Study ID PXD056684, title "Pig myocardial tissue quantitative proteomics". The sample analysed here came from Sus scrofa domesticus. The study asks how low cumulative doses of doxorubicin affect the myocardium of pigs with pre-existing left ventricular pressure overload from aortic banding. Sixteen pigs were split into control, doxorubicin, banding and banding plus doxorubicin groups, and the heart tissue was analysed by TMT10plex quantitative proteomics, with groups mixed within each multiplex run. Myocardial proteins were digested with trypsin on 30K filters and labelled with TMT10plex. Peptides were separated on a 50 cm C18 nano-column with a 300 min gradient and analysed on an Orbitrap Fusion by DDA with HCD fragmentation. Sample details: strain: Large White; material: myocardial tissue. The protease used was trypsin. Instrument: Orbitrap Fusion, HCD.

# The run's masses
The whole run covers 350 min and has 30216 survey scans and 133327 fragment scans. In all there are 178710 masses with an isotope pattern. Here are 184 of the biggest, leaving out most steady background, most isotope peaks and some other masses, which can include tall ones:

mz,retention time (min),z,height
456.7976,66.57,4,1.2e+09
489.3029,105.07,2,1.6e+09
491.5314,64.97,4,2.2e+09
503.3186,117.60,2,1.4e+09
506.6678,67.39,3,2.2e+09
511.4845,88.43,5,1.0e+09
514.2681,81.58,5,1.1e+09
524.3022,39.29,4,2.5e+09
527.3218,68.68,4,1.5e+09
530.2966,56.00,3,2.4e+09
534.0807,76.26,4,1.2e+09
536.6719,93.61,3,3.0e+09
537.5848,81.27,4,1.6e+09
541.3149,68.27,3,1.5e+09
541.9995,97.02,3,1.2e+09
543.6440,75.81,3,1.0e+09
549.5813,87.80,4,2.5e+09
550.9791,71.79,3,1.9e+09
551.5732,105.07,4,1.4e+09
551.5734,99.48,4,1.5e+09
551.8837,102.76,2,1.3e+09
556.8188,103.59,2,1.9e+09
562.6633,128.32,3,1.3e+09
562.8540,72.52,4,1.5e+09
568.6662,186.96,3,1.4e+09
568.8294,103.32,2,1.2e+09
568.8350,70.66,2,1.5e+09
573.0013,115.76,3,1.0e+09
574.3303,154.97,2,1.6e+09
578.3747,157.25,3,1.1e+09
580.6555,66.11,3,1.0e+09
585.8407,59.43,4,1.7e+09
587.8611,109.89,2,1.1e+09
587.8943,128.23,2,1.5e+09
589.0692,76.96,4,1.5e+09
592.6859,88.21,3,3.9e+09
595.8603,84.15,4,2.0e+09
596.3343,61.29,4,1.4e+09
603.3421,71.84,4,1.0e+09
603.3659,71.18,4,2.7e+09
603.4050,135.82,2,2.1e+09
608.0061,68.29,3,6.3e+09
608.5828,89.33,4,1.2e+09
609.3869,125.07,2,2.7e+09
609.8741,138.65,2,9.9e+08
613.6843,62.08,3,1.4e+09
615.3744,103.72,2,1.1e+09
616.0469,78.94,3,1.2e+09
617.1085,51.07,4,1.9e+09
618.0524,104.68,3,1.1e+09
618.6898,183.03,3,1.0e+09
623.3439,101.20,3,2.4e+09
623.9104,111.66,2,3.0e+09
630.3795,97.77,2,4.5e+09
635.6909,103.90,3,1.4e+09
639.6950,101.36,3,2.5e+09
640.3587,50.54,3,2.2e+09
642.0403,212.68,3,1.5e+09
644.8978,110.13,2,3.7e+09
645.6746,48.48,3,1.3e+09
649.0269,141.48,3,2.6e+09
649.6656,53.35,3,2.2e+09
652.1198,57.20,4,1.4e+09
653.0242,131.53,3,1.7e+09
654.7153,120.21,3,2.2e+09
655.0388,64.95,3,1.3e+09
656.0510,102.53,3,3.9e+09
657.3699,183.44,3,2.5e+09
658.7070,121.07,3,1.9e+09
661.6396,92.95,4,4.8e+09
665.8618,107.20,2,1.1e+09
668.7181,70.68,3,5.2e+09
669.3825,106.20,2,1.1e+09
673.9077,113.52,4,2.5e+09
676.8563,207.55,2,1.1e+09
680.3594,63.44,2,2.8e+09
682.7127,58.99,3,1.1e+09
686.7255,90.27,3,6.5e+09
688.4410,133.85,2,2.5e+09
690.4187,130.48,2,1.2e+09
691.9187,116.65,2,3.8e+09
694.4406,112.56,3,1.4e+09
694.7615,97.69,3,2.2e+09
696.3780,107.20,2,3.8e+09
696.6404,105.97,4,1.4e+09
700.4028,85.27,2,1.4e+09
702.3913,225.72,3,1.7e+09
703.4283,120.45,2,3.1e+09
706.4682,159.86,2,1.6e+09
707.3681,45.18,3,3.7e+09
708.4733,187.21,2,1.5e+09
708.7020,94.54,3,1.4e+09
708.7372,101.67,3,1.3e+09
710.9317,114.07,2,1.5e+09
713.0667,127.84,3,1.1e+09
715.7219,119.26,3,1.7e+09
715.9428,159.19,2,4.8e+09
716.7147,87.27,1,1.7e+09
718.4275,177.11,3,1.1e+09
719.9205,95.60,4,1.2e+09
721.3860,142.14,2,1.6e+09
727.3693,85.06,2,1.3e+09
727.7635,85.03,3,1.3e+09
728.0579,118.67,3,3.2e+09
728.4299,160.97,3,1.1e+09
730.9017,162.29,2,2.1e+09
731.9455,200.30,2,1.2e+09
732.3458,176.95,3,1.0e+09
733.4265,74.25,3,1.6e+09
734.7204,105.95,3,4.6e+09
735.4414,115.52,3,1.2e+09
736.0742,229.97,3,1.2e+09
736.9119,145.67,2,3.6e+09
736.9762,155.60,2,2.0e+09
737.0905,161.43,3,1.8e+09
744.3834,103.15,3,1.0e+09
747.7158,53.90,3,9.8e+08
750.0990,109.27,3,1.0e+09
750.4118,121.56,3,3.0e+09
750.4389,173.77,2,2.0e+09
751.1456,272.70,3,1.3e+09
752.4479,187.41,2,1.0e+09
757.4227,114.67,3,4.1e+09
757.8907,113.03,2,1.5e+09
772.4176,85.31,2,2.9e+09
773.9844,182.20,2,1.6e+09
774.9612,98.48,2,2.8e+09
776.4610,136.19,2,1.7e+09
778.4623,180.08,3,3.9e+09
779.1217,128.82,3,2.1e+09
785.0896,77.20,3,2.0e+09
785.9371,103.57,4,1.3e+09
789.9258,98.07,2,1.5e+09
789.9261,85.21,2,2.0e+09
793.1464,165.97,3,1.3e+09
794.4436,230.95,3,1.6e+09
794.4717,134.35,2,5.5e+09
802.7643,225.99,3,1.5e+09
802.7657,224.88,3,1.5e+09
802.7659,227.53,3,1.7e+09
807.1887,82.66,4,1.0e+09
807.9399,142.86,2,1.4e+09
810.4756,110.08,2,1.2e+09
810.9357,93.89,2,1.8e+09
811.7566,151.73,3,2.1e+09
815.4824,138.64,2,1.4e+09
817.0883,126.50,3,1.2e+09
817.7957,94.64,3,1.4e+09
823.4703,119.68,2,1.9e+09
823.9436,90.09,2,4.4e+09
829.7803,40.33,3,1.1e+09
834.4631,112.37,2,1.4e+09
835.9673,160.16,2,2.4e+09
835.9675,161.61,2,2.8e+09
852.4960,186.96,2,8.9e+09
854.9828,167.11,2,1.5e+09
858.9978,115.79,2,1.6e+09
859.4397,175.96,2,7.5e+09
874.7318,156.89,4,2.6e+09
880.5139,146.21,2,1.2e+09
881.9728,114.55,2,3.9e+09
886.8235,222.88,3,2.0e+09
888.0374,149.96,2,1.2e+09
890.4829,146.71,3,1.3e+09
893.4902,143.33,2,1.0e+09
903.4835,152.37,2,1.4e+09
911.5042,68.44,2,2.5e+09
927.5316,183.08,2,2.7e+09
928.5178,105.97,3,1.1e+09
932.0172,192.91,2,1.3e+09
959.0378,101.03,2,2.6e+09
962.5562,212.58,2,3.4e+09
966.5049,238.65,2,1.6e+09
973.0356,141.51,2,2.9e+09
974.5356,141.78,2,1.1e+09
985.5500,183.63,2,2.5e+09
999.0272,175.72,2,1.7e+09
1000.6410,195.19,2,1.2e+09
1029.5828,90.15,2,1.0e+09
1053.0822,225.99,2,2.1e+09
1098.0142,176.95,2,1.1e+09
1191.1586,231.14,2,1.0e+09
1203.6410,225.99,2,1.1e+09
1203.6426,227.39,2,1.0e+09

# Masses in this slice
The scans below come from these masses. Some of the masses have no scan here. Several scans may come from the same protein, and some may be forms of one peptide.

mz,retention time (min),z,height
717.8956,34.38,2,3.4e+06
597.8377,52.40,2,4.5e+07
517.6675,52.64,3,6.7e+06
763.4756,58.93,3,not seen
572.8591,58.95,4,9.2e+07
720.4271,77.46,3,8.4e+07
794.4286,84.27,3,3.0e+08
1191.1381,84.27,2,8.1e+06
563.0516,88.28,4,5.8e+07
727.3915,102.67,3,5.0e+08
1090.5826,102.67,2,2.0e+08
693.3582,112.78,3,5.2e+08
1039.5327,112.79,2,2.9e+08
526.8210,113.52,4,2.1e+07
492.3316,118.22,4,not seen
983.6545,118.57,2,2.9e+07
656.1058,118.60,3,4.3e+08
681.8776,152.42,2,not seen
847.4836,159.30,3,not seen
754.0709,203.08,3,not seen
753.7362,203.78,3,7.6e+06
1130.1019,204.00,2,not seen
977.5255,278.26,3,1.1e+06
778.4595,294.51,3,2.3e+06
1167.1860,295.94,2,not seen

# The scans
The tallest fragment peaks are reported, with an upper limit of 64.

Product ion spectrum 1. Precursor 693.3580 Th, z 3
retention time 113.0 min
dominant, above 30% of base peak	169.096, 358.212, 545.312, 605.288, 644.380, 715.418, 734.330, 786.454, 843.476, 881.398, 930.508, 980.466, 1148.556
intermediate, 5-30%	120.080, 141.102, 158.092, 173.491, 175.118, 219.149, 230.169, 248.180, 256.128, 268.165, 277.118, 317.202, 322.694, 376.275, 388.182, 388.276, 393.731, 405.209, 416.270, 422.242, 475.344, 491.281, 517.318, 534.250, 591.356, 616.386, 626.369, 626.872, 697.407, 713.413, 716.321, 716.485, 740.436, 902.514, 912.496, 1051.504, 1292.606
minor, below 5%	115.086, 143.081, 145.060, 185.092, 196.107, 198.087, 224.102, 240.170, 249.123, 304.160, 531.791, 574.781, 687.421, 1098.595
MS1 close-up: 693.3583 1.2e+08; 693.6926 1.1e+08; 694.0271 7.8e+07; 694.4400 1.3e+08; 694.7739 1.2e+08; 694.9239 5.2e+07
Annotated peaks: 175.12 y(1) +R, 304.16 y(2) +E, 405.21 y(3) +T, 534.25 y(4) +E, 605.29 y(5) +A, 734.33 y(6) +E, 881.40 y(7) +F, 980.47 y(8) +V, 1051.50 y(9) +A, 1148.56 y(10) +P, 574.78 y(10)^2, 1292.61 y(12) +GS, 317.20 b(1) +[+229.1629]-S, 416.27 b(2) +V, 545.31 b(3) +E, 644.38 b(4) +V, 715.42 b(5) +A, 786.45 b(6) +A, 843.48 b(7) +G, 930.51 b(8) +S, 1098.60 b(10) +PA, 158.09 y(1)-NH3, 388.18 y(3)-NH3, 716.32 y(6)-H2O, 626.37 b(4)-H2O, 697.41 b(5)-H2O, 912.50 b(8)-H2O, 388.28 a(2), 517.32 a(3), 616.39 a(4), 687.42 a(5), 902.51 a(8), 115.09 int(AA-CO), 141.10 int(PA-CO), 143.08 int(AA), 145.06 int(GS), 169.10 int(PA), 185.09 int(SP), 249.12 int(FE-CO), 256.13 int(SPA), 268.17 int(PAV), 277.12 int(FE), 120.08 imm(F), 230.17 intact tag
Peptide candidates:
* [+229.1629]-SVEVAAGSPAVFEAETER, almost certain
Source protein: Myosin-binding protein C, cardiac-type (A0A8D0S2S8)

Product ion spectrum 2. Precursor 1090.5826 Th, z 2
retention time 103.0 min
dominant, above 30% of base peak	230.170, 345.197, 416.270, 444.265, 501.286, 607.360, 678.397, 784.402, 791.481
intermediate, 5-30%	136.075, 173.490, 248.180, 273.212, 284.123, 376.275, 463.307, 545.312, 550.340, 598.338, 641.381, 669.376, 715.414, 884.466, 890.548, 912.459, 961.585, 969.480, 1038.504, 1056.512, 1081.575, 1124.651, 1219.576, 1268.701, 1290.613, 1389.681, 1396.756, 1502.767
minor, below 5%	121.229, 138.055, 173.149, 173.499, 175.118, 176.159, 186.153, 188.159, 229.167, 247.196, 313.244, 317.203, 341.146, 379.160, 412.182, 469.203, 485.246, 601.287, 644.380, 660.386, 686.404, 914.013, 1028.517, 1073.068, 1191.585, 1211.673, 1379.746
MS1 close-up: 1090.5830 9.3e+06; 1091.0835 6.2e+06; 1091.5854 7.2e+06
Annotated peaks: 376.28 y(1) +K[+229.1629], 463.31 y(2) +S, 550.34 y(3) +S, 607.36 y(4) +G, 678.40 y(5) +A, 791.48 y(6) +I, 890.55 y(7) +V, 961.59 y(8) +A, 1124.65 y(9) +Y, 1211.67 y(10) +S, 1268.70 y(11) +G, 1396.76 y(12) +Q, 345.20 b(1) +[+229.1629]-D, 444.27 b(2) +V, 501.29 b(3) +G, 598.34 b(4) +P, 669.38 b(5) +A, 784.40 b(6) +D, 912.46 b(7) +Q, 969.48 b(8) +G, 1056.51 b(9) +S, 1219.58 b(10) +Y, 1290.61 b(11) +A, 1389.68 b(12) +V, 1502.77 b(13) +I, 660.39 y(5)-H2O, 1379.75 y(12)-NH3, 1038.50 b(9)-H2O, 317.20 a(1), 416.27 a(2), 641.38 a(5), 884.47 a(7), 1028.52 a(9), 1191.59 a(10), 1081.58 precursor-H2O^2, 284.12 int(PAD), 341.15 int(GPAD), 379.16 int(GSYA), 412.18 int(PADQ), 469.20 int(PADQG), 136.08 imm(Y), 230.17 intact tag
Peptide candidates:
* [+229.1629]-DVGPADQGSYAVIAGSSK[+229.1629], almost certain
Source protein: Myosin-binding protein C, cardiac-type (A0A8D0S2S8)

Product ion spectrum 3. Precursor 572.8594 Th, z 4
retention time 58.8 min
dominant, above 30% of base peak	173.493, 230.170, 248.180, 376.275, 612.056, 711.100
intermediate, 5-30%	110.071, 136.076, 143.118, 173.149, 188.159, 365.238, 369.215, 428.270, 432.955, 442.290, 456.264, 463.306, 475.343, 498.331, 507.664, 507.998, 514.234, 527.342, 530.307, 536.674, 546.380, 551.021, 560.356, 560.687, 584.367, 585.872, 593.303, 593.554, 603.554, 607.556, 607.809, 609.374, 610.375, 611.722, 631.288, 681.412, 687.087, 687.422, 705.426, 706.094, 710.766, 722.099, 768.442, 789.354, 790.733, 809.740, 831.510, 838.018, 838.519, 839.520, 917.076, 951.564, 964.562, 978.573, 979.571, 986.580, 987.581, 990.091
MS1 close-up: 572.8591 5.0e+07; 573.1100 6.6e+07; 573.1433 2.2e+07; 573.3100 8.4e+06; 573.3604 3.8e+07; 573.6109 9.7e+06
Annotated peaks: 376.28 y(1) +K[+229.1629], 463.31 y(2) +S, 610.38 y(3) +F, 681.41 y(4) +A, 768.44 y(5) +S, 964.56 y(7) +PV, 917.08 y(11)^2, 611.72 y(11)^3, 456.26 b(2) +[+229.1629]-PE, 442.29 b(6)^3, 507.66 b(8)^3 +PV, 536.67 b(9)^3 +S, 560.36 b(10)^3 +A, 609.37 b(11)^3 +F, 831.51 b(10)-NH3^2, 428.27 a(2), 230.17 intact tag, 508.00 b(8)^3 iso1, 560.69 b(10)^3 iso1, 612.06 y(11)^3 iso1
Peptide candidates:
* [+229.1629]-PEPGK[+229.1629]K[+229.1629]PVSAFSK[+229.1629], almost certain
Source protein: Myosin-binding protein C, cardiac-type (A0A8D0S2S8)

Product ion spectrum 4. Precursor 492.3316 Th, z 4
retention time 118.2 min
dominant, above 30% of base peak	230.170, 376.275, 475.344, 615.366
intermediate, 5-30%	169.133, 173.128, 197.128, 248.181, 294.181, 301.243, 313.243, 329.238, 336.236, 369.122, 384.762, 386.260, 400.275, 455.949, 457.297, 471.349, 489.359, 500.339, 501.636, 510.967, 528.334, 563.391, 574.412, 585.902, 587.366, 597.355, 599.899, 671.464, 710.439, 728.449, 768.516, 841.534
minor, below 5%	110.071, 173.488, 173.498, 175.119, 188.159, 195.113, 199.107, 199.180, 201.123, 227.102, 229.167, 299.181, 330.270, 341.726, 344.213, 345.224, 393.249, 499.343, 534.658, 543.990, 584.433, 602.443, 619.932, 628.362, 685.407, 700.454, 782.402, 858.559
Annotated peaks: 376.28 y(1) +K[+229.1629], 475.34 y(2) +V, 574.41 y(3) +V, 671.46 y(4) +P, 336.24 y(4)^2, 768.52 y(5) +P, 384.76 y(5)^2, 563.39 y(6)^2 +K[+229.1629], 619.93 y(7)^2 +L, 329.24 b(1) +[+229.1629]-V, 400.28 b(2) +A, 457.30 b(3) +G, 528.33 b(4) +A, 615.37 b(5) +S, 728.45 b(6) +L, 841.53 b(7) +L, 599.90 b(8)^2 +K[+229.1629], 597.36 b(5)-H2O, 710.44 b(6)-H2O, 301.24 a(1), 500.34 a(4), 700.45 a(6), 169.13 int(PV-CO), 173.13 int(SL-CO), 195.11 int(PP), 197.13 int(PV), 201.12 int(SL), 294.18 int(PPV), 393.25 int(PPVV), 471.35 int(LK[+229.1629]), 584.43 int(LLK[+229.1629]), 230.17 intact tag
Peptide candidates:
* [+229.1629]-VAGASLLK[+229.1629]PPVVK[+229.1629], almost certain
Source protein: Myosin-binding protein C, cardiac-type (A0A8D0S2S8)

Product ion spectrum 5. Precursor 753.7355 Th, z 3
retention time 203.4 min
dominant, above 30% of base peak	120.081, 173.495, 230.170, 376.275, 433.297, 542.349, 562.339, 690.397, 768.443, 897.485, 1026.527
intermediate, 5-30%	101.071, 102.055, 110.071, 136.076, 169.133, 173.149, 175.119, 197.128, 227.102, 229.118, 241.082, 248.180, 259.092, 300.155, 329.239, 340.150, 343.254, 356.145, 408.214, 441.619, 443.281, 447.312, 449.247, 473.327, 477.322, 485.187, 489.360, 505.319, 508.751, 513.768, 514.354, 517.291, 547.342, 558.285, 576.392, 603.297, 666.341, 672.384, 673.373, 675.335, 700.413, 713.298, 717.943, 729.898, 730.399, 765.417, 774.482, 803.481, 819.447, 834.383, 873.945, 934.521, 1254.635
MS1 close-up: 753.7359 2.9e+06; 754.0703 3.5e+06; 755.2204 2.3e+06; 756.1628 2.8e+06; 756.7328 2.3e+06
Annotated peaks: 376.28 y(1) +K[+229.1629], 433.30 y(2) +G, 562.34 y(3) +E, 690.40 y(4) +Q, 803.48 y(5) +L, 934.52 y(6) +M, 329.24 b(1) +[+229.1629]-V, 443.28 b(2) +N, 542.35 b(3) +V, 768.44 b(5) +PE, 897.49 b(6) +E, 1026.53 b(7) +E, 1254.64 b(9) +LD, 672.38 y(4)-H2O, 673.37 y(4)-NH3, 514.35 a(3), 169.13 int(VP-CO), 197.13 int(VP), 227.10 int(PE), 229.12 int(LD), 241.08 int(EE-H2O), 259.09 int(EE), 300.16 int(LDA), 356.15 int(PEE), 485.19 int(PEEE), 713.30 int(PEEELD), 101.07 imm(Q), 102.06 imm(E), 230.17 intact tag
Peptide candidates:
* [+229.1629]-VNVPEEELDAMLQEGK[+229.1629], almost certain
Source protein: Myosin regulatory light chain 2, atrial isoform (MYL7, F1SSF9)

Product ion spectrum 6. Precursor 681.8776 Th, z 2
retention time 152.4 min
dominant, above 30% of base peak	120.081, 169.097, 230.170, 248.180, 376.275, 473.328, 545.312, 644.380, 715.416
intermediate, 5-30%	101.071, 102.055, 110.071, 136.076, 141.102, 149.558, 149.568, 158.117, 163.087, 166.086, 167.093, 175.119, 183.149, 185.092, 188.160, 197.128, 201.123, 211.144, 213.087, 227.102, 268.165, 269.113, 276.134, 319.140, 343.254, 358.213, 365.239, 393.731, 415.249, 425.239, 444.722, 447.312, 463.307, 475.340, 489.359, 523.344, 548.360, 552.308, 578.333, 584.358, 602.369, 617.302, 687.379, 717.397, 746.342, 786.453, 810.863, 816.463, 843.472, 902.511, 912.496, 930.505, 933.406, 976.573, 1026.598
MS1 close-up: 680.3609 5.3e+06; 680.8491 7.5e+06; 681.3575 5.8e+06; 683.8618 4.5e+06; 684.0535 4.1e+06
Against scan 1, the neutral mass is about 715.31 Da lighter. Shared peaks include that scan's b(3), b(4), b(5), b(6), b(7) and b(8). Shifted by that mass: scan 1's y(7) to 166.09 (y(1) here).
Annotated peaks: 166.09 y(1) +F, 545.31 b(3) +[+229.1629]-SVE, 644.38 b(4) +V, 715.42 b(5) +A, 786.45 b(6) +A, 843.47 b(7) +G, 930.51 b(8) +S, 912.50 b(8)-H2O, 902.51 a(8), 268.17 int(PAV), 102.06 imm(E), 120.08 imm(F), 230.17 intact tag
Peptide candidates:
* [+229.1629]-SVEVAAGSPAVF, almost certain
Source protein: Myosin-binding protein C, cardiac-type (A0A8D0S2S8)

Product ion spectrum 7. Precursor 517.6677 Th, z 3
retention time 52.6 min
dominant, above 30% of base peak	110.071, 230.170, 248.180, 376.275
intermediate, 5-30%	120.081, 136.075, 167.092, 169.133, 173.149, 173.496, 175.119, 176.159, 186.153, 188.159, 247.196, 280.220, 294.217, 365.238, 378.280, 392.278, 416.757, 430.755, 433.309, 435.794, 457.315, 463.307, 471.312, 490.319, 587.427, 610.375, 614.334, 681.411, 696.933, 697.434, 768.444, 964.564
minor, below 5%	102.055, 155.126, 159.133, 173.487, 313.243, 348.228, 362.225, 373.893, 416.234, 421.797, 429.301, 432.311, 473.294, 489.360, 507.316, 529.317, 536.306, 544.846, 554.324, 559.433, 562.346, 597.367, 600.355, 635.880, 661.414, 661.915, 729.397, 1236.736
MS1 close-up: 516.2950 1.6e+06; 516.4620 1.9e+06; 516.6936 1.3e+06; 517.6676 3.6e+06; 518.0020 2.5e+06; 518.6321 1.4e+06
Relative to scan 3, the neutral mass is about 737.43 Da lighter. Recurring here: scan 3's y(1), y(2), y(3), y(4), y(5) and y(7).
Annotated peaks: 376.28 y(1) +K[+229.1629], 463.31 y(2) +S, 610.38 y(3) +F, 681.41 y(4) +A, 768.44 y(5) +S, 964.56 y(7) +PV, 587.43 b(1) +[+229.1629]-K[+229.1629], 294.22 b(1)^2, 392.28 b(3)^2 +PV, 435.79 b(4)^2 +S, 471.31 b(5)^2 +A, 544.85 b(6)^2 +F, 559.43 a(1), 120.08 imm(F), 230.17 intact tag
Peptide candidates:
* [+229.1629]-K[+229.1629]PVSAFSK[+229.1629], almost certain
Source protein: Myosin-binding protein C, cardiac-type (A0A8D0S2S8)

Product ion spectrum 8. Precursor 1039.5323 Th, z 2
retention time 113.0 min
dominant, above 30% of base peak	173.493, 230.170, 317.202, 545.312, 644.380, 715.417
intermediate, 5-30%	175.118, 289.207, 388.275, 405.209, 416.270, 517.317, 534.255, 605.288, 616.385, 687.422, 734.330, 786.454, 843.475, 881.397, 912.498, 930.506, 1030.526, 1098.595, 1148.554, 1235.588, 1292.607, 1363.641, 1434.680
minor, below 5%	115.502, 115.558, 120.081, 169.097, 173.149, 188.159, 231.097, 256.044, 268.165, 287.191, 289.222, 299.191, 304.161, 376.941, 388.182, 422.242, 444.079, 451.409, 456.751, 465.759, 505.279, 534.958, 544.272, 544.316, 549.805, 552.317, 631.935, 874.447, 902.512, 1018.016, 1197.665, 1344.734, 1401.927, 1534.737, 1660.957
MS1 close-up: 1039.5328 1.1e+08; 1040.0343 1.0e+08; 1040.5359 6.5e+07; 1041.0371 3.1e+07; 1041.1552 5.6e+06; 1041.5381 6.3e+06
The same neutral mass as scan 1, at another charge and at about the same time. Shared peaks include that scan's y(2), y(3), y(4), y(5), y(6), y(7), y(10) and y(12).
Annotated peaks: 175.12 y(1) +R, 304.16 y(2) +E, 405.21 y(3) +T, 534.26 y(4) +E, 605.29 y(5) +A, 734.33 y(6) +E, 881.40 y(7) +F, 1148.55 y(10) +PAV, 1235.59 y(11) +S, 1292.61 y(12) +G, 1363.64 y(13) +A, 1434.68 y(14) +A, 317.20 b(1) +[+229.1629]-S, 416.27 b(2) +V, 545.31 b(3) +E, 644.38 b(4) +V, 715.42 b(5) +A, 786.45 b(6) +A, 843.48 b(7) +G, 930.51 b(8) +S, 1098.60 b(10) +PA, 1197.67 b(11) +V, 1344.73 b(12) +F, 388.18 y(3)-NH3, 912.50 b(8)-H2O, 289.21 a(1), 388.28 a(2), 517.32 a(3), 616.39 a(4), 687.42 a(5), 902.51 a(8), 1030.53 precursor-H2O^2, 169.10 int(PA), 231.10 int(ET), 268.17 int(PAV), 544.27 int(PAVFE), 120.08 imm(F), 230.17 intact tag
Peptide candidates:
* [+229.1629]-SVEVAAGSPAVFEAETER, almost certain
Source protein: Myosin-binding protein C, cardiac-type (A0A8D0S2S8)

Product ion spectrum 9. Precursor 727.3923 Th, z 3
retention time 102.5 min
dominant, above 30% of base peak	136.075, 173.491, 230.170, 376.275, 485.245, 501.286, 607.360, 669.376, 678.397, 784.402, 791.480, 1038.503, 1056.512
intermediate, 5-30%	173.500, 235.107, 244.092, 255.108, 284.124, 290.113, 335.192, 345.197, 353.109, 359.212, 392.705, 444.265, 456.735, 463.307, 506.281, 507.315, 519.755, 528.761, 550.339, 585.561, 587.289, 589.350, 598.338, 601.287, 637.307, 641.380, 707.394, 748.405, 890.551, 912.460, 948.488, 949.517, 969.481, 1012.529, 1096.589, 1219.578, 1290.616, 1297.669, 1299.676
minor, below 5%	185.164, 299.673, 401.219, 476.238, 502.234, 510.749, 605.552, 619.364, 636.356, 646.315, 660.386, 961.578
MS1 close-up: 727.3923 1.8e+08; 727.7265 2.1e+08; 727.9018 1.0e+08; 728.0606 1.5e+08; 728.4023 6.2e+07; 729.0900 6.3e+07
The same neutral mass as scan 2, at another charge. Recurring here: that scan's y(1), y(2), y(3), y(4), y(5), y(6), y(7) and y(8).
Annotated peaks: 376.28 y(1) +K[+229.1629], 463.31 y(2) +S, 550.34 y(3) +S, 607.36 y(4) +G, 678.40 y(5) +A, 791.48 y(6) +I, 890.55 y(7) +V, 961.58 y(8) +A, 345.20 b(1) +[+229.1629]-D, 444.27 b(2) +V, 501.29 b(3) +G, 598.34 b(4) +P, 669.38 b(5) +A, 784.40 b(6) +D, 912.46 b(7) +Q, 969.48 b(8) +G, 1056.51 b(9) +S, 1219.58 b(10) +Y, 1290.62 b(11) +A, 589.35 y(4)-H2O, 660.39 y(5)-H2O, 1038.50 b(9)-H2O, 641.38 a(5), 235.11 int(YA), 244.09 int(DQ), 284.12 int(PAD), 136.08 imm(Y), 230.17 intact tag
Peptide candidates:
* [+229.1629]-DVGPADQGSYAVIAGSSK[+229.1629], almost certain
Source protein: Myosin-binding protein C, cardiac-type (A0A8D0S2S8)
Probably co-isolated: [+229.1629]-EFIEAEMK[+229.1629], 2+, precursor 727.90. Ions: 506.28 b(2), 507.32 y(2), 619.36 b(3), 636.36 y(3), 707.39 y(4), 748.41 b(4), 948.49 b(6), 949.52 y(6), 1096.59 y(7)

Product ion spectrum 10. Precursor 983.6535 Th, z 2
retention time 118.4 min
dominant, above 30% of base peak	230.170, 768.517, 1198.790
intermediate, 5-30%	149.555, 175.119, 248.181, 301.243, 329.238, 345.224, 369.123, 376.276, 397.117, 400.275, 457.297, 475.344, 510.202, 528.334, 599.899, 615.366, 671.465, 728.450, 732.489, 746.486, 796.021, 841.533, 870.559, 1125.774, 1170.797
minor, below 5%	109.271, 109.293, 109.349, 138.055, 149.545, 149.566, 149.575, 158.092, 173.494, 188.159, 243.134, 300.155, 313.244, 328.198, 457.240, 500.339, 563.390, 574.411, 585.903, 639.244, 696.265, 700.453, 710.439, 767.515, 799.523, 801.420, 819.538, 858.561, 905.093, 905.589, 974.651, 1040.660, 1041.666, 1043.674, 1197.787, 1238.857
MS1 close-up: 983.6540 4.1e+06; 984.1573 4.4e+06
The same neutral mass as scan 4, in a different charge state and at about the same time. Recurring here: scan 4's b(7), b(8)^2, y(1), y(2), y(3), y(4), y(5) and y(6)^2.
Annotated peaks: 376.28 y(1) +K[+229.1629], 475.34 y(2) +V, 574.41 y(3) +V, 671.47 y(4) +P, 768.52 y(5) +P, 1125.77 y(6) +K[+229.1629], 563.39 y(6)^2, 1238.86 y(7) +L, 819.54 y(12)^2, 329.24 b(1) +[+229.1629]-V, 400.28 b(2) +A, 457.30 b(3) +G, 528.33 b(4) +A, 615.37 b(5) +S, 728.45 b(6) +L, 841.53 b(7) +L, 1198.79 b(8) +K[+229.1629], 599.90 b(8)^2, 746.49 b(11)^2 +PPV, 796.02 b(12)^2 +V, 710.44 b(6)-H2O, 301.24 a(1), 500.34 a(4), 700.45 a(6), 1170.80 a(8), 974.65 precursor-H2O^2, 230.17 intact tag
Peptide candidates:
* [+229.1629]-VAGASLLK[+229.1629]PPVVK[+229.1629], almost certain
Source protein: Myosin-binding protein C, cardiac-type (A0A8D0S2S8)

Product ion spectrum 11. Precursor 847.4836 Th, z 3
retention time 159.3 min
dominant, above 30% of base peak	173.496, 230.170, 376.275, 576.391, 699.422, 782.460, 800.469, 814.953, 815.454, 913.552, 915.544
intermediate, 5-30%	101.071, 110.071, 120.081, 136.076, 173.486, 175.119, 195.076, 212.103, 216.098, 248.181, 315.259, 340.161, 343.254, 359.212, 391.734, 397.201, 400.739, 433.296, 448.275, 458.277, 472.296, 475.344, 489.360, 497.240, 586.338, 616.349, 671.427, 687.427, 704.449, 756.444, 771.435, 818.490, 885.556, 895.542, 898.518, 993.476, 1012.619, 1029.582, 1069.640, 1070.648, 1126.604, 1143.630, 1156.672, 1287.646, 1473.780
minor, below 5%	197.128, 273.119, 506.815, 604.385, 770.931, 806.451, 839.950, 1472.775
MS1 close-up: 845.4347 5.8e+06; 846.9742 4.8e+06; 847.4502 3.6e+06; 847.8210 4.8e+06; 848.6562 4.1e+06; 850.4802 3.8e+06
Annotated peaks: 376.28 y(1) +K[+229.1629], 489.36 y(2) +I, 576.39 y(3) +S, 704.45 y(4) +Q, 818.49 y(5) +N, 915.54 y(6) +P, 458.28 y(6)^2, 1029.58 y(7) +N, 1143.63 y(8) +N, 359.21 b(1) +[+229.1629]-E, 472.30 b(2) +L, 586.34 b(4) +GG, 699.42 b(5) +I, 800.47 b(6) +T, 913.55 b(7) +I, 1012.62 b(8) +V, 1069.64 b(9) +G, 1156.67 b(10) +S, 687.43 y(4)-NH3, 898.52 y(6)-NH3, 1126.60 y(8)-NH3, 782.46 b(6)-H2O, 895.54 b(7)-H2O, 671.43 a(5), 885.56 a(7), 212.10 int(NP), 216.10 int(SQ), 273.12 int(GSQ), 340.16 int(PNQ), 101.07 imm(Q), 230.17 intact tag, 1070.65 b(9) iso1
Peptide candidates:
* [+229.1629]-ELGGITIVGSQINNPNQSIK[+229.1629], almost certain
Source protein: Armadillo repeat containing 10 (ARMC10, A0A4X1VD05)

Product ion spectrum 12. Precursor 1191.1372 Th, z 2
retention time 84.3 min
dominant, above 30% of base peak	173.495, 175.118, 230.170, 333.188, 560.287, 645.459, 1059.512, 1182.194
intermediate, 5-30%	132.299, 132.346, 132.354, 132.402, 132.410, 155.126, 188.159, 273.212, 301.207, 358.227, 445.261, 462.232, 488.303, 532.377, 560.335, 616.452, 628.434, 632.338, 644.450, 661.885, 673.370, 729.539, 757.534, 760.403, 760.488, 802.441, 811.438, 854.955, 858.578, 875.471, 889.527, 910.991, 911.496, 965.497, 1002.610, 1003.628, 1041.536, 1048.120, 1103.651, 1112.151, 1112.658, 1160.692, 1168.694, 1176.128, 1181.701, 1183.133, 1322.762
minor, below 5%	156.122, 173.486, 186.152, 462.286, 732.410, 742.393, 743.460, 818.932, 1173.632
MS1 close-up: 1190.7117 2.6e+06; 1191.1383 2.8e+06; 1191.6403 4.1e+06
Annotated peaks: 175.12 y(1) +R, 333.19 y(3) +GT, 462.23 y(4) +E, 632.34 y(6) +AV, 802.44 y(8) +GL, 965.50 y(9) +Y, 1322.76 y(10) +K[+229.1629], 661.89 y(10)^2, 811.44 y(13)^2 +PSD, 854.96 y(14)^2 +S, 911.50 y(15)^2 +I, 301.21 b(1) +[+229.1629]-A, 358.23 b(2) +G, 445.26 b(3) +S, 560.29 b(4) +D, 673.37 b(5) +I, 760.40 b(6) +S, 1059.51 b(9) +PSD, 818.93 b(12)^2 +K[+229.1629]YG, 875.47 b(13)^2 +L, 910.99 b(14)^2 +A, 742.39 b(6)-H2O, 273.21 a(1), 732.41 a(6), 230.17 intact tag
Peptide candidates:
* [+229.1629]-AGSDISPSDK[+229.1629]YGLAVEGTR, almost certain
Source protein: Myosin-binding protein C, cardiac-type (A0A8D0S2S8)
Probably co-isolated: [+229.1629]-GK[+229.1629]LTYTQQLEDLK[+229.1629]R, 2+, precursor 1190.71. Ions: 532.38 y(2), 644.45 b(2), 645.46 y(3), 757.53 b(3), 760.49 y(4), 858.58 b(4), 889.53 y(5), 1002.61 y(6)

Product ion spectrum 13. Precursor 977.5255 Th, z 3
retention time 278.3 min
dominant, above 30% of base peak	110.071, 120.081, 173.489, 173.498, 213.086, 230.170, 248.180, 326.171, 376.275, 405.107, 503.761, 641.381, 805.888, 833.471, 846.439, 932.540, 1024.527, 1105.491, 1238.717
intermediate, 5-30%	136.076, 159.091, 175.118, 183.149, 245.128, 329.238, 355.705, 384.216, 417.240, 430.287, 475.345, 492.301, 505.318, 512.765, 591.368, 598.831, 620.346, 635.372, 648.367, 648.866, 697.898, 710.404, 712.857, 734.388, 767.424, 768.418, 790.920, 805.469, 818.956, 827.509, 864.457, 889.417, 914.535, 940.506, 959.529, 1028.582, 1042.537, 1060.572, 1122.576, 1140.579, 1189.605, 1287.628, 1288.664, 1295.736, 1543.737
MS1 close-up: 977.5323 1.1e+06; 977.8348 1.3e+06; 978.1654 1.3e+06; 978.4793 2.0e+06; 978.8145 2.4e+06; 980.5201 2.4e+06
Annotated peaks: 175.12 y(1) +R, 827.51 y(8), 914.54 y(9) +S, 1028.58 y(10) +N, 1238.72 y(12) +PL, 1295.74 y(13) +G, 648.37 y(13)^2, 329.24 b(1) +[+229.1629]-V, 492.30 b(2) +Y, 591.37 b(3) +V, 833.47 b(5) +NQ, 932.54 b(6) +V, 136.08 imm(Y), 230.17 intact tag, 648.87 y(13)^2 iso1
Peptide candidates:
* [+229.1629]-VYVNQVC[+57.0215]EDVLSGPLNSAVQLAGLR, highly likely
Source protein: Armadillo repeat containing 10 (ARMC10, A0A4X1VD05)

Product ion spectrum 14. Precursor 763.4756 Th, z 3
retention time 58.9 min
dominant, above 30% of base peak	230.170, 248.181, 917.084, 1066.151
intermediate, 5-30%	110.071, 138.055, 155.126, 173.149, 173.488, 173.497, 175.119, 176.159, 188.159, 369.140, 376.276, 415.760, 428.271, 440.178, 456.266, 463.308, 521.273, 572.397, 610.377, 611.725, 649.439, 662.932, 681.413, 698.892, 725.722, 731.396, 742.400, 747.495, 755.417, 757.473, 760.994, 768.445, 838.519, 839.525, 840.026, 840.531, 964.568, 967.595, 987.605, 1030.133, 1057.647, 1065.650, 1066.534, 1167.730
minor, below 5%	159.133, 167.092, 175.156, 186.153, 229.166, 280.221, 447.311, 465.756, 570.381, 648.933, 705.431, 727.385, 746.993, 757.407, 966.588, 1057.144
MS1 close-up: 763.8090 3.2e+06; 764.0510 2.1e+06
The same neutral mass as scan 3, at another charge and at about the same time. The peaks in common include that scan's y(1), y(2), y(3), y(4), y(5), y(7), y(11)^2 and y(11)^3.
Annotated peaks: 376.28 y(1) +K[+229.1629], 463.31 y(2) +S, 610.38 y(3) +F, 681.41 y(4) +A, 768.45 y(5) +S, 964.57 y(7) +PV, 917.08 y(11)^2, 611.73 y(11)^3, 456.27 b(2) +[+229.1629]-PE, 967.60 b(5) +PGK[+229.1629], 662.93 b(6)^2 +K[+229.1629], 760.99 b(8)^2 +PV, 840.03 b(10)^2 +SA, 428.27 a(2), 757.47 precursor-H2O^3, 230.17 intact tag, 840.53 b(10)^2 iso1
Peptide candidates:
* [+229.1629]-PEPGK[+229.1629]K[+229.1629]PVSAFSK[+229.1629], almost certain
Source protein: Myosin-binding protein C, cardiac-type (A0A8D0S2S8)

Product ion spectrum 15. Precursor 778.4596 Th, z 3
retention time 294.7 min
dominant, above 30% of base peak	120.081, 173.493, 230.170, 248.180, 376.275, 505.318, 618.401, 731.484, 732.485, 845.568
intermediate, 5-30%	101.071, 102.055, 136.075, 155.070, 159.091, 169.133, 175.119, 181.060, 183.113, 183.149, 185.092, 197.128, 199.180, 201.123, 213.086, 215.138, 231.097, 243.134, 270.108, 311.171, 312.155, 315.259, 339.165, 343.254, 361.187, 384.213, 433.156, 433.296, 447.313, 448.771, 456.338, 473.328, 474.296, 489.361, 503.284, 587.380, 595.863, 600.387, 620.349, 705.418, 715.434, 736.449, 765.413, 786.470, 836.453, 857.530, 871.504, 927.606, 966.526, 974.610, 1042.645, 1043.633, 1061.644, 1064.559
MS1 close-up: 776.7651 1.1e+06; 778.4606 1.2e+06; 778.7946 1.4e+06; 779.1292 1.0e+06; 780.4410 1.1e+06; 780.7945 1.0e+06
Annotated peaks: 376.28 y(1) +K[+229.1629], 505.32 y(2) +E, 618.40 y(3) +I, 731.48 y(4) +I, 927.61 y(6) +PV, 343.25 b(1) +[+229.1629]-L, 456.34 b(2) +L, 732.49 b(4) +YL, 845.57 b(5) +L, 974.61 b(6) +E, 1061.64 b(7) +S, 600.39 y(3)-H2O, 1043.63 b(7)-H2O, 315.26 a(1), 169.13 int(PV-CO), 185.09 int(DP-CO), 197.13 int(PV), 213.09 int(DP), 215.14 int(LE-CO), 231.10 int(TE), 243.13 int(LE), 312.16 int(DPV), 433.16 int(STED), 102.06 imm(E), 136.08 imm(Y), 230.17 intact tag
Peptide candidates:
* [+229.1629]-LLYLLESTEDPVIIEK[+229.1629], almost certain
Source protein: Armadillo repeat containing 10 (ARMC10, A0A4X1VD05)

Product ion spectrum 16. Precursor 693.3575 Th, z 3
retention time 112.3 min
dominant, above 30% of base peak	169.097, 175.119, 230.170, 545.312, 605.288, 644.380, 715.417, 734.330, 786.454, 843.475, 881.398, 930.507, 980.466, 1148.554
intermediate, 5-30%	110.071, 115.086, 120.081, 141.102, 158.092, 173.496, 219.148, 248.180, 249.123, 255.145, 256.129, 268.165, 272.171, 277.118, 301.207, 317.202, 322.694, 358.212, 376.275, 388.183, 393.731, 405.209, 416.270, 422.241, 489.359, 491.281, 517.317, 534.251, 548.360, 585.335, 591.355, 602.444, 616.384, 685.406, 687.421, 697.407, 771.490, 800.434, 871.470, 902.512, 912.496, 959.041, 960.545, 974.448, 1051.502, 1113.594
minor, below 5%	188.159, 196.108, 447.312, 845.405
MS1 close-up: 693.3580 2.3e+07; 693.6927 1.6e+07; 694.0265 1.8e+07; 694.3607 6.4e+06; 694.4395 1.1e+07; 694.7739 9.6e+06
The same neutral mass as scan 8, at another charge. Recurring here: that scan's b(8), y(1), y(3), y(4), y(5), y(6), y(7) and y(10).
Annotated peaks: 175.12 y(1) +R, 405.21 y(3) +TE, 534.25 y(4) +E, 605.29 y(5) +A, 734.33 y(6) +E, 881.40 y(7) +F, 980.47 y(8) +V, 1051.50 y(9) +A, 1148.55 y(10) +P, 317.20 b(1) +[+229.1629]-S, 416.27 b(2) +V, 545.31 b(3) +E, 644.38 b(4) +V, 715.42 b(5) +A, 786.45 b(6) +A, 843.48 b(7) +G, 930.51 b(8) +S, 158.09 y(1)-NH3, 388.18 y(3)-NH3, 697.41 b(5)-H2O, 912.50 b(8)-H2O, 517.32 a(3), 616.38 a(4), 687.42 a(5), 902.51 a(8), 141.10 int(PA-CO), 169.10 int(PA), 249.12 int(FE-CO), 256.13 int(SPA), 268.17 int(PAV), 277.12 int(FE), 120.08 imm(F), 230.17 intact tag
Peptide candidates:
* [+229.1629]-SVEVAAGSPAVFEAETER, almost certain
Source protein: Myosin-binding protein C, cardiac-type (A0A8D0S2S8)

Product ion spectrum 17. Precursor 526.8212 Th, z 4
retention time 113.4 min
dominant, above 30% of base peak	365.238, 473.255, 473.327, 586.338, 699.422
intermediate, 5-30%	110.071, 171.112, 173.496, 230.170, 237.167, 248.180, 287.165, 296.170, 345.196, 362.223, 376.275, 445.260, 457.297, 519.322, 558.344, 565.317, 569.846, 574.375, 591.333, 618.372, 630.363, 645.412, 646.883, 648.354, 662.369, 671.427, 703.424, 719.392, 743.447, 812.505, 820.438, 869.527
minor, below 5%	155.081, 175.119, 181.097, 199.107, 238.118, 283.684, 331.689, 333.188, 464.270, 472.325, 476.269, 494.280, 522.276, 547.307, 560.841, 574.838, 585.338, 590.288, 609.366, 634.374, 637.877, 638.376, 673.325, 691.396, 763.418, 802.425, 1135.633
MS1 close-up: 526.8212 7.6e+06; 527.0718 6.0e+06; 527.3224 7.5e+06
Annotated peaks: none made
Peptide candidates: unassigned

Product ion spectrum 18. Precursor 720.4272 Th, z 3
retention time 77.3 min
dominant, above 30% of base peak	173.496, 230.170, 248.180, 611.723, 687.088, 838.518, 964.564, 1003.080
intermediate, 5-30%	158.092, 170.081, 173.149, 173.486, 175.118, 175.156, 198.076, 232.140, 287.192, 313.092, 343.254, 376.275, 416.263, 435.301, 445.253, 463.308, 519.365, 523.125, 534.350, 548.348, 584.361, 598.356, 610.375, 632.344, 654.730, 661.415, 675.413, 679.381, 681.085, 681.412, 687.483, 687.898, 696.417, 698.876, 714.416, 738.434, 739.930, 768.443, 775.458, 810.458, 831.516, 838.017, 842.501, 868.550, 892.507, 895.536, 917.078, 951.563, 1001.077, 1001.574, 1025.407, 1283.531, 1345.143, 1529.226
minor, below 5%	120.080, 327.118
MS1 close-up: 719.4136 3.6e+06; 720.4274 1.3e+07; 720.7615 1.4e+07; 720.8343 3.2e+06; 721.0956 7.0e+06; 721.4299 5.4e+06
Against scan 14, this peptide measures about 129.15 Da lighter. The peaks in common include scan 14's y(1), y(2), y(3), y(4), y(5) and y(7). Moved by the same mass, divided by the ion's charge: that scan's b(6)^2 to 598.36, b(8)^2 to 696.42, b(10)^2 to 775.46.
Annotated peaks: 376.28 y(1) +K[+229.1629], 463.31 y(2) +S, 610.38 y(3) +F, 681.41 y(4) +A, 768.44 y(5) +S, 964.56 y(7) +PV, 661.42 y(8)^2 +K[+229.1629], 598.36 b(6)^2, 696.42 b(8)^2 +PV, 739.93 b(9)^2 +S, 775.46 b(10)^2 +A, 892.51 b(12)^2 +FS, 687.90 b(8)-NH3^2, 714.42 precursor-H2O^3, 120.08 imm(F), 230.17 intact tag
Peptide candidates:
* [+229.1629]-PEPGK[+100.0160]K[+229.1629]PVSAFSK[+229.1629], more likely than not
Source protein: Myosin-binding protein C, cardiac-type (A0A8D0S2S8), if the peptide is right

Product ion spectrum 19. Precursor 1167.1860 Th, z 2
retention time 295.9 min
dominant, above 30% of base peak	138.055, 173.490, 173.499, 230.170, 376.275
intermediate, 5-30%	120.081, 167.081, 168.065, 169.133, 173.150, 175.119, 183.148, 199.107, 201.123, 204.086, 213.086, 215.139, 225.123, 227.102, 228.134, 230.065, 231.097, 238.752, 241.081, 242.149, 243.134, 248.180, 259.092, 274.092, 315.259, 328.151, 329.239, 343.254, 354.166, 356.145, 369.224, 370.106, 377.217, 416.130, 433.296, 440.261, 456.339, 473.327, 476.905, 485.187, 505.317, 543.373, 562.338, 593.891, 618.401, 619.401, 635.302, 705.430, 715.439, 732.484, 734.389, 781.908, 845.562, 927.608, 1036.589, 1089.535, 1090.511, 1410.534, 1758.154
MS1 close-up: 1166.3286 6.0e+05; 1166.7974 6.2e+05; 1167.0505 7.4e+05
Same neutral mass as scan 15, at another charge. The peaks in common include that scan's b(1), b(2), b(4), b(5), y(1), y(2), y(3) and y(6).
Annotated peaks: 376.28 y(1) +K[+229.1629], 505.32 y(2) +E, 618.40 y(3) +I, 927.61 y(6) +PVI, 343.25 b(1) +[+229.1629]-L, 456.34 b(2) +L, 619.40 b(3) +Y, 732.48 b(4) +L, 845.56 b(5) +L, 315.26 a(1), 230.17 intact tag
Peptide candidates:
* [+229.1629]-LLYLLESTEDPVIIEK[+229.1629], almost certain
Source protein: Armadillo repeat containing 10 (ARMC10, A0A4X1VD05)

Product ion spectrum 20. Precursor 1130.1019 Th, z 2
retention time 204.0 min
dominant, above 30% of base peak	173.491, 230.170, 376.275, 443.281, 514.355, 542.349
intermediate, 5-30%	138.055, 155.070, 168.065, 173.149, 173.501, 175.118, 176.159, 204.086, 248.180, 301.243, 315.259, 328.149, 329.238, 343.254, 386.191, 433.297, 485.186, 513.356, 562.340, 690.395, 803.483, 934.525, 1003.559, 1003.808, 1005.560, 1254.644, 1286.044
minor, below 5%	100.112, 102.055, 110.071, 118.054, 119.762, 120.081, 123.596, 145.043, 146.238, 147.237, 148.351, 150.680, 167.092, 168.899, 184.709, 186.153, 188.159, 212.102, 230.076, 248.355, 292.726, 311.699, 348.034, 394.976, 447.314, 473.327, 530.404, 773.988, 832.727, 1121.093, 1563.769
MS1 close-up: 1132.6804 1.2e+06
Same neutral mass as scan 5, in a different charge state. The peaks in common include that scan's b(3), b(9), y(1), y(2), y(3), y(4), y(5) and y(6).
Annotated peaks: 376.28 y(1) +K[+229.1629], 433.30 y(2) +G, 562.34 y(3) +E, 690.40 y(4) +Q, 803.48 y(5) +L, 934.53 y(6) +M, 1005.56 y(7) +A, 329.24 b(1) +[+229.1629]-V, 443.28 b(2) +N, 542.35 b(3) +V, 1254.64 b(9), 301.24 a(1), 514.36 a(3), 1121.09 precursor-H2O^2, 485.19 int(PEEE), 102.06 imm(E), 230.17 intact tag
Peptide candidates:
* [+229.1629]-VNVPEEELDAMLQEGK[+229.1629], almost certain
Source protein: Myosin regulatory light chain 2, atrial isoform (MYL7, F1SSF9)

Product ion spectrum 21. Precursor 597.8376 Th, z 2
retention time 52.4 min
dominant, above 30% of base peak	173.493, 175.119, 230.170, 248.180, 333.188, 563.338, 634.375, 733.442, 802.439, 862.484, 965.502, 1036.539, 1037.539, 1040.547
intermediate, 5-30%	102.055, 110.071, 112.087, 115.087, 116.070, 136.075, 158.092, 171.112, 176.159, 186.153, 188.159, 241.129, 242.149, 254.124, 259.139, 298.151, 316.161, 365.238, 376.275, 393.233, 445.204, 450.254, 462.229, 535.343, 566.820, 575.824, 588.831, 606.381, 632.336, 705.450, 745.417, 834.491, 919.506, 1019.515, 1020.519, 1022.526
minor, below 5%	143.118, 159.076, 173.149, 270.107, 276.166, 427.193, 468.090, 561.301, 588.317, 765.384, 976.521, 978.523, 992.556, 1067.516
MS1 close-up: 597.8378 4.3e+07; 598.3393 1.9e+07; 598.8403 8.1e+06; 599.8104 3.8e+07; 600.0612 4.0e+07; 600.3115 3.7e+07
Relative to scan 12, the neutral mass is about 1186.60 Da lighter. Shared peaks include that scan's y(1), y(3), y(4), y(6) and y(8).
Annotated peaks: 175.12 y(1) +R, 276.17 y(2) +T, 333.19 y(3) +G, 462.23 y(4) +E, 561.30 y(5) +V, 632.34 y(6) +A, 745.42 y(7) +L, 802.44 y(8) +G, 393.23 b(1) +[+229.1629]-Y, 450.25 b(2) +G, 563.34 b(3) +L, 634.38 b(4) +A, 733.44 b(5) +V, 862.48 b(6) +E, 919.51 b(7) +G, 158.09 y(1)-NH3, 259.14 y(2)-NH3, 316.16 y(3)-NH3, 445.20 y(4)-NH3, 365.24 a(1), 535.34 a(3), 606.38 a(4), 705.45 a(5), 834.49 a(6), 588.83 precursor-H2O^2, 143.12 int(GL-CO), 159.08 int(GT), 171.11 int(GL), 242.15 int(GLA), 102.06 imm(E), 112.09 imm(R-NH3), 136.08 imm(Y), 230.17 intact tag
Peptide candidates:
* [+229.1629]-YGLAVEGTR, almost certain
Source protein: Myosin-binding protein C, cardiac-type (A0A8D0S2S8)

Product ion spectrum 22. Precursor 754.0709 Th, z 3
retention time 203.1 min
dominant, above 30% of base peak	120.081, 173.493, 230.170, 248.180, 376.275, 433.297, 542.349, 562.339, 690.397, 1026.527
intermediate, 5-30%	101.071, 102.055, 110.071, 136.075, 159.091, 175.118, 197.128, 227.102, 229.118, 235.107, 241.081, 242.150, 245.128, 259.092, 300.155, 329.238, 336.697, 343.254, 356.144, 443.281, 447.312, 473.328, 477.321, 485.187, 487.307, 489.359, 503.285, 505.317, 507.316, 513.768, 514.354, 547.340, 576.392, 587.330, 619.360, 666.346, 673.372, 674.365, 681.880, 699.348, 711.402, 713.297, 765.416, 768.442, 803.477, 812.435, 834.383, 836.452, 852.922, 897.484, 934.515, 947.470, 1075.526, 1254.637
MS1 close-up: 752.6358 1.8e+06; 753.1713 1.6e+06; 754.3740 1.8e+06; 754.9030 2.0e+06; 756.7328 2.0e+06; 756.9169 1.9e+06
Annotated peaks: 376.28 y(1) +K[+229.1629], 433.30 y(2) +G, 562.34 y(3) +E, 690.40 y(4) +Q, 803.48 y(5) +L, 934.52 y(6) +M, 503.29 y(7)^2 +A, 329.24 b(1) +[+229.1629]-V, 443.28 b(2) +N, 542.35 b(3) +V, 768.44 b(5) +PE, 897.48 b(6) +E, 1026.53 b(7) +E, 1254.64 b(9) +LD, 673.37 y(4)-NH3, 336.70 y(4)-H2O^2, 514.35 a(3), 197.13 int(VP), 227.10 int(PE), 229.12 int(LD), 241.08 int(EE-H2O), 242.15 int(LQ), 259.09 int(EE), 300.16 int(LDA), 356.14 int(PEE), 485.19 int(PEEE), 713.30 int(PEEELD), 101.07 imm(Q), 102.06 imm(E), 230.17 intact tag
Peptide candidates:
* [+229.1629]-VNVPEEELDAMLQEGK[+229.1629] picked at isotope +1, almost certain
Source protein: Myosin regulatory light chain 2, atrial isoform (MYL7, F1SSF9)

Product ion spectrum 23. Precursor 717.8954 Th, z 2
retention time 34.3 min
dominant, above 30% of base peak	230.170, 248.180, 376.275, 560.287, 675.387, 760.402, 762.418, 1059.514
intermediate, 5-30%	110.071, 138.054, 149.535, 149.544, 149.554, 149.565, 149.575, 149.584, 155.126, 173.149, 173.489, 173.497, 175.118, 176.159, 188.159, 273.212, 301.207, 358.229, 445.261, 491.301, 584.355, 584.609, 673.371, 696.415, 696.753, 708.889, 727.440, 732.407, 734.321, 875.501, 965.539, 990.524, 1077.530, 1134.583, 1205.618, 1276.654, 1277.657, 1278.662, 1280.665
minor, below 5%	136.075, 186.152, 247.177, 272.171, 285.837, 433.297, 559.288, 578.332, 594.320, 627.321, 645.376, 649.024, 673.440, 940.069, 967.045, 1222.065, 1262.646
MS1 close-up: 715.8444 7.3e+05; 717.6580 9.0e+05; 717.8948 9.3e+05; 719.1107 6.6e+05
Relative to scan 12, the neutral mass is about 946.48 Da lighter. The peaks in common include that scan's b(1), b(2), b(3), b(4), b(5), b(6) and b(9). Moved by the same mass: scan 12's y(10) to 376.28 (y(1) here).
Annotated peaks: 376.28 y(1) +K[+229.1629], 491.30 y(2) +D, 578.33 y(3) +S, 675.39 y(4) +P, 762.42 y(5) +S, 875.50 y(6) +I, 990.52 y(7) +D, 1134.58 y(9) +GS, 301.21 b(1) +[+229.1629]-A, 358.23 b(2) +G, 445.26 b(3) +S, 560.29 b(4) +D, 673.37 b(5) +I, 760.40 b(6) +S, 1059.51 b(9) +PSD, 559.29 y(9)-NH3^2, 273.21 a(1), 645.38 a(5), 732.41 a(6), 708.89 precursor-H2O^2, 230.17 intact tag
Peptide candidates:
* [+229.1629]-AGSDISPSDK[+229.1629], almost certain
Source protein: Myosin-binding protein C, cardiac-type (A0A8D0S2S8)

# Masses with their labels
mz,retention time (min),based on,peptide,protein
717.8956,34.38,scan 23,[+229.1629]-AGSDISPSDK[+229.1629],"Myosin-binding protein C, cardiac-type (A0A8D0S2S8)"
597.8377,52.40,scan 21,[+229.1629]-YGLAVEGTR,"Myosin-binding protein C, cardiac-type (A0A8D0S2S8)"
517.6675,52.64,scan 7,[+229.1629]-K[+229.1629]PVSAFSK[+229.1629],"Myosin-binding protein C, cardiac-type (A0A8D0S2S8)"
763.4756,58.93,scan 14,[+229.1629]-PEPGK[+229.1629]K[+229.1629]PVSAFSK[+229.1629],"Myosin-binding protein C, cardiac-type (A0A8D0S2S8)"
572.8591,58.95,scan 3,[+229.1629]-PEPGK[+229.1629]K[+229.1629]PVSAFSK[+229.1629],"Myosin-binding protein C, cardiac-type (A0A8D0S2S8)"
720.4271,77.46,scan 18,[+229.1629]-PEPGK[+100.0160]K[+229.1629]PVSAFSK[+229.1629] (uncertain),"Myosin-binding protein C, cardiac-type (A0A8D0S2S8), if the peptide is right"
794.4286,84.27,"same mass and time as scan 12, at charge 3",[+229.1629]-AGSDISPSDK[+229.1629]YGLAVEGTR,"Myosin-binding protein C, cardiac-type (A0A8D0S2S8)"
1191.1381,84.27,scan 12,[+229.1629]-AGSDISPSDK[+229.1629]YGLAVEGTR,"Myosin-binding protein C, cardiac-type (A0A8D0S2S8)"
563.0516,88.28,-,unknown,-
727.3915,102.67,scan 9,[+229.1629]-DVGPADQGSYAVIAGSSK[+229.1629],"Myosin-binding protein C, cardiac-type (A0A8D0S2S8)"
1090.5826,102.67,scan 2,[+229.1629]-DVGPADQGSYAVIAGSSK[+229.1629],"Myosin-binding protein C, cardiac-type (A0A8D0S2S8)"
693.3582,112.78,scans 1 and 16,[+229.1629]-SVEVAAGSPAVFEAETER,"Myosin-binding protein C, cardiac-type (A0A8D0S2S8)"
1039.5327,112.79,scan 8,[+229.1629]-SVEVAAGSPAVFEAETER,"Myosin-binding protein C, cardiac-type (A0A8D0S2S8)"
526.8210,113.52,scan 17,unknown,-
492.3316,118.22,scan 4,[+229.1629]-VAGASLLK[+229.1629]PPVVK[+229.1629],"Myosin-binding protein C, cardiac-type (A0A8D0S2S8)"
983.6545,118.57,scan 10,[+229.1629]-VAGASLLK[+229.1629]PPVVK[+229.1629],"Myosin-binding protein C, cardiac-type (A0A8D0S2S8)"
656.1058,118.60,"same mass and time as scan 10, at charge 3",[+229.1629]-VAGASLLK[+229.1629]PPVVK[+229.1629],"Myosin-binding protein C, cardiac-type (A0A8D0S2S8)"
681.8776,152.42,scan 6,[+229.1629]-SVEVAAGSPAVF,"Myosin-binding protein C, cardiac-type (A0A8D0S2S8)"
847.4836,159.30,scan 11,[+229.1629]-ELGGITIVGSQINNPNQSIK[+229.1629],ARMC10
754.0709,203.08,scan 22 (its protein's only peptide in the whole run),[+229.1629]-VNVPEEELDAMLQEGK[+229.1629] picked at isotope +1,MYL7 (rests on one peptide)
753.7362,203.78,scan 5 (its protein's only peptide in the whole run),[+229.1629]-VNVPEEELDAMLQEGK[+229.1629],MYL7 (rests on one peptide)
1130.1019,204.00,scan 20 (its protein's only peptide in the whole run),[+229.1629]-VNVPEEELDAMLQEGK[+229.1629],MYL7 (rests on one peptide)
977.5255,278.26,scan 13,[+229.1629]-VYVNQVC[+57.0215]EDVLSGPLNSAVQLAGLR,ARMC10
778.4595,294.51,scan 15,[+229.1629]-LLYLLESTEDPVIIEK[+229.1629],ARMC10
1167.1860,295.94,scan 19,[+229.1629]-LLYLLESTEDPVIIEK[+229.1629],ARMC10

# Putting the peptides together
- Scans 1, 2, 3, 4, 6, 7, 8, 9, 10, 12, 14, 16, 21 and 23: 9 peptides of Myosin-binding protein C, cardiac-type (A0A8D0S2S8). These scans cover residues 2-14, 18-35, 45-63, 70-87 and 176-188 of its 1274 residues. Scan 18 may belong here too.
- Scans 11, 13, 15 and 19: 3 peptides of Armadillo repeat containing 10 (ARMC10, A0A4X1VD05). These scans cover residues 66-81, 101-120 and 142-166 of its 375 residues.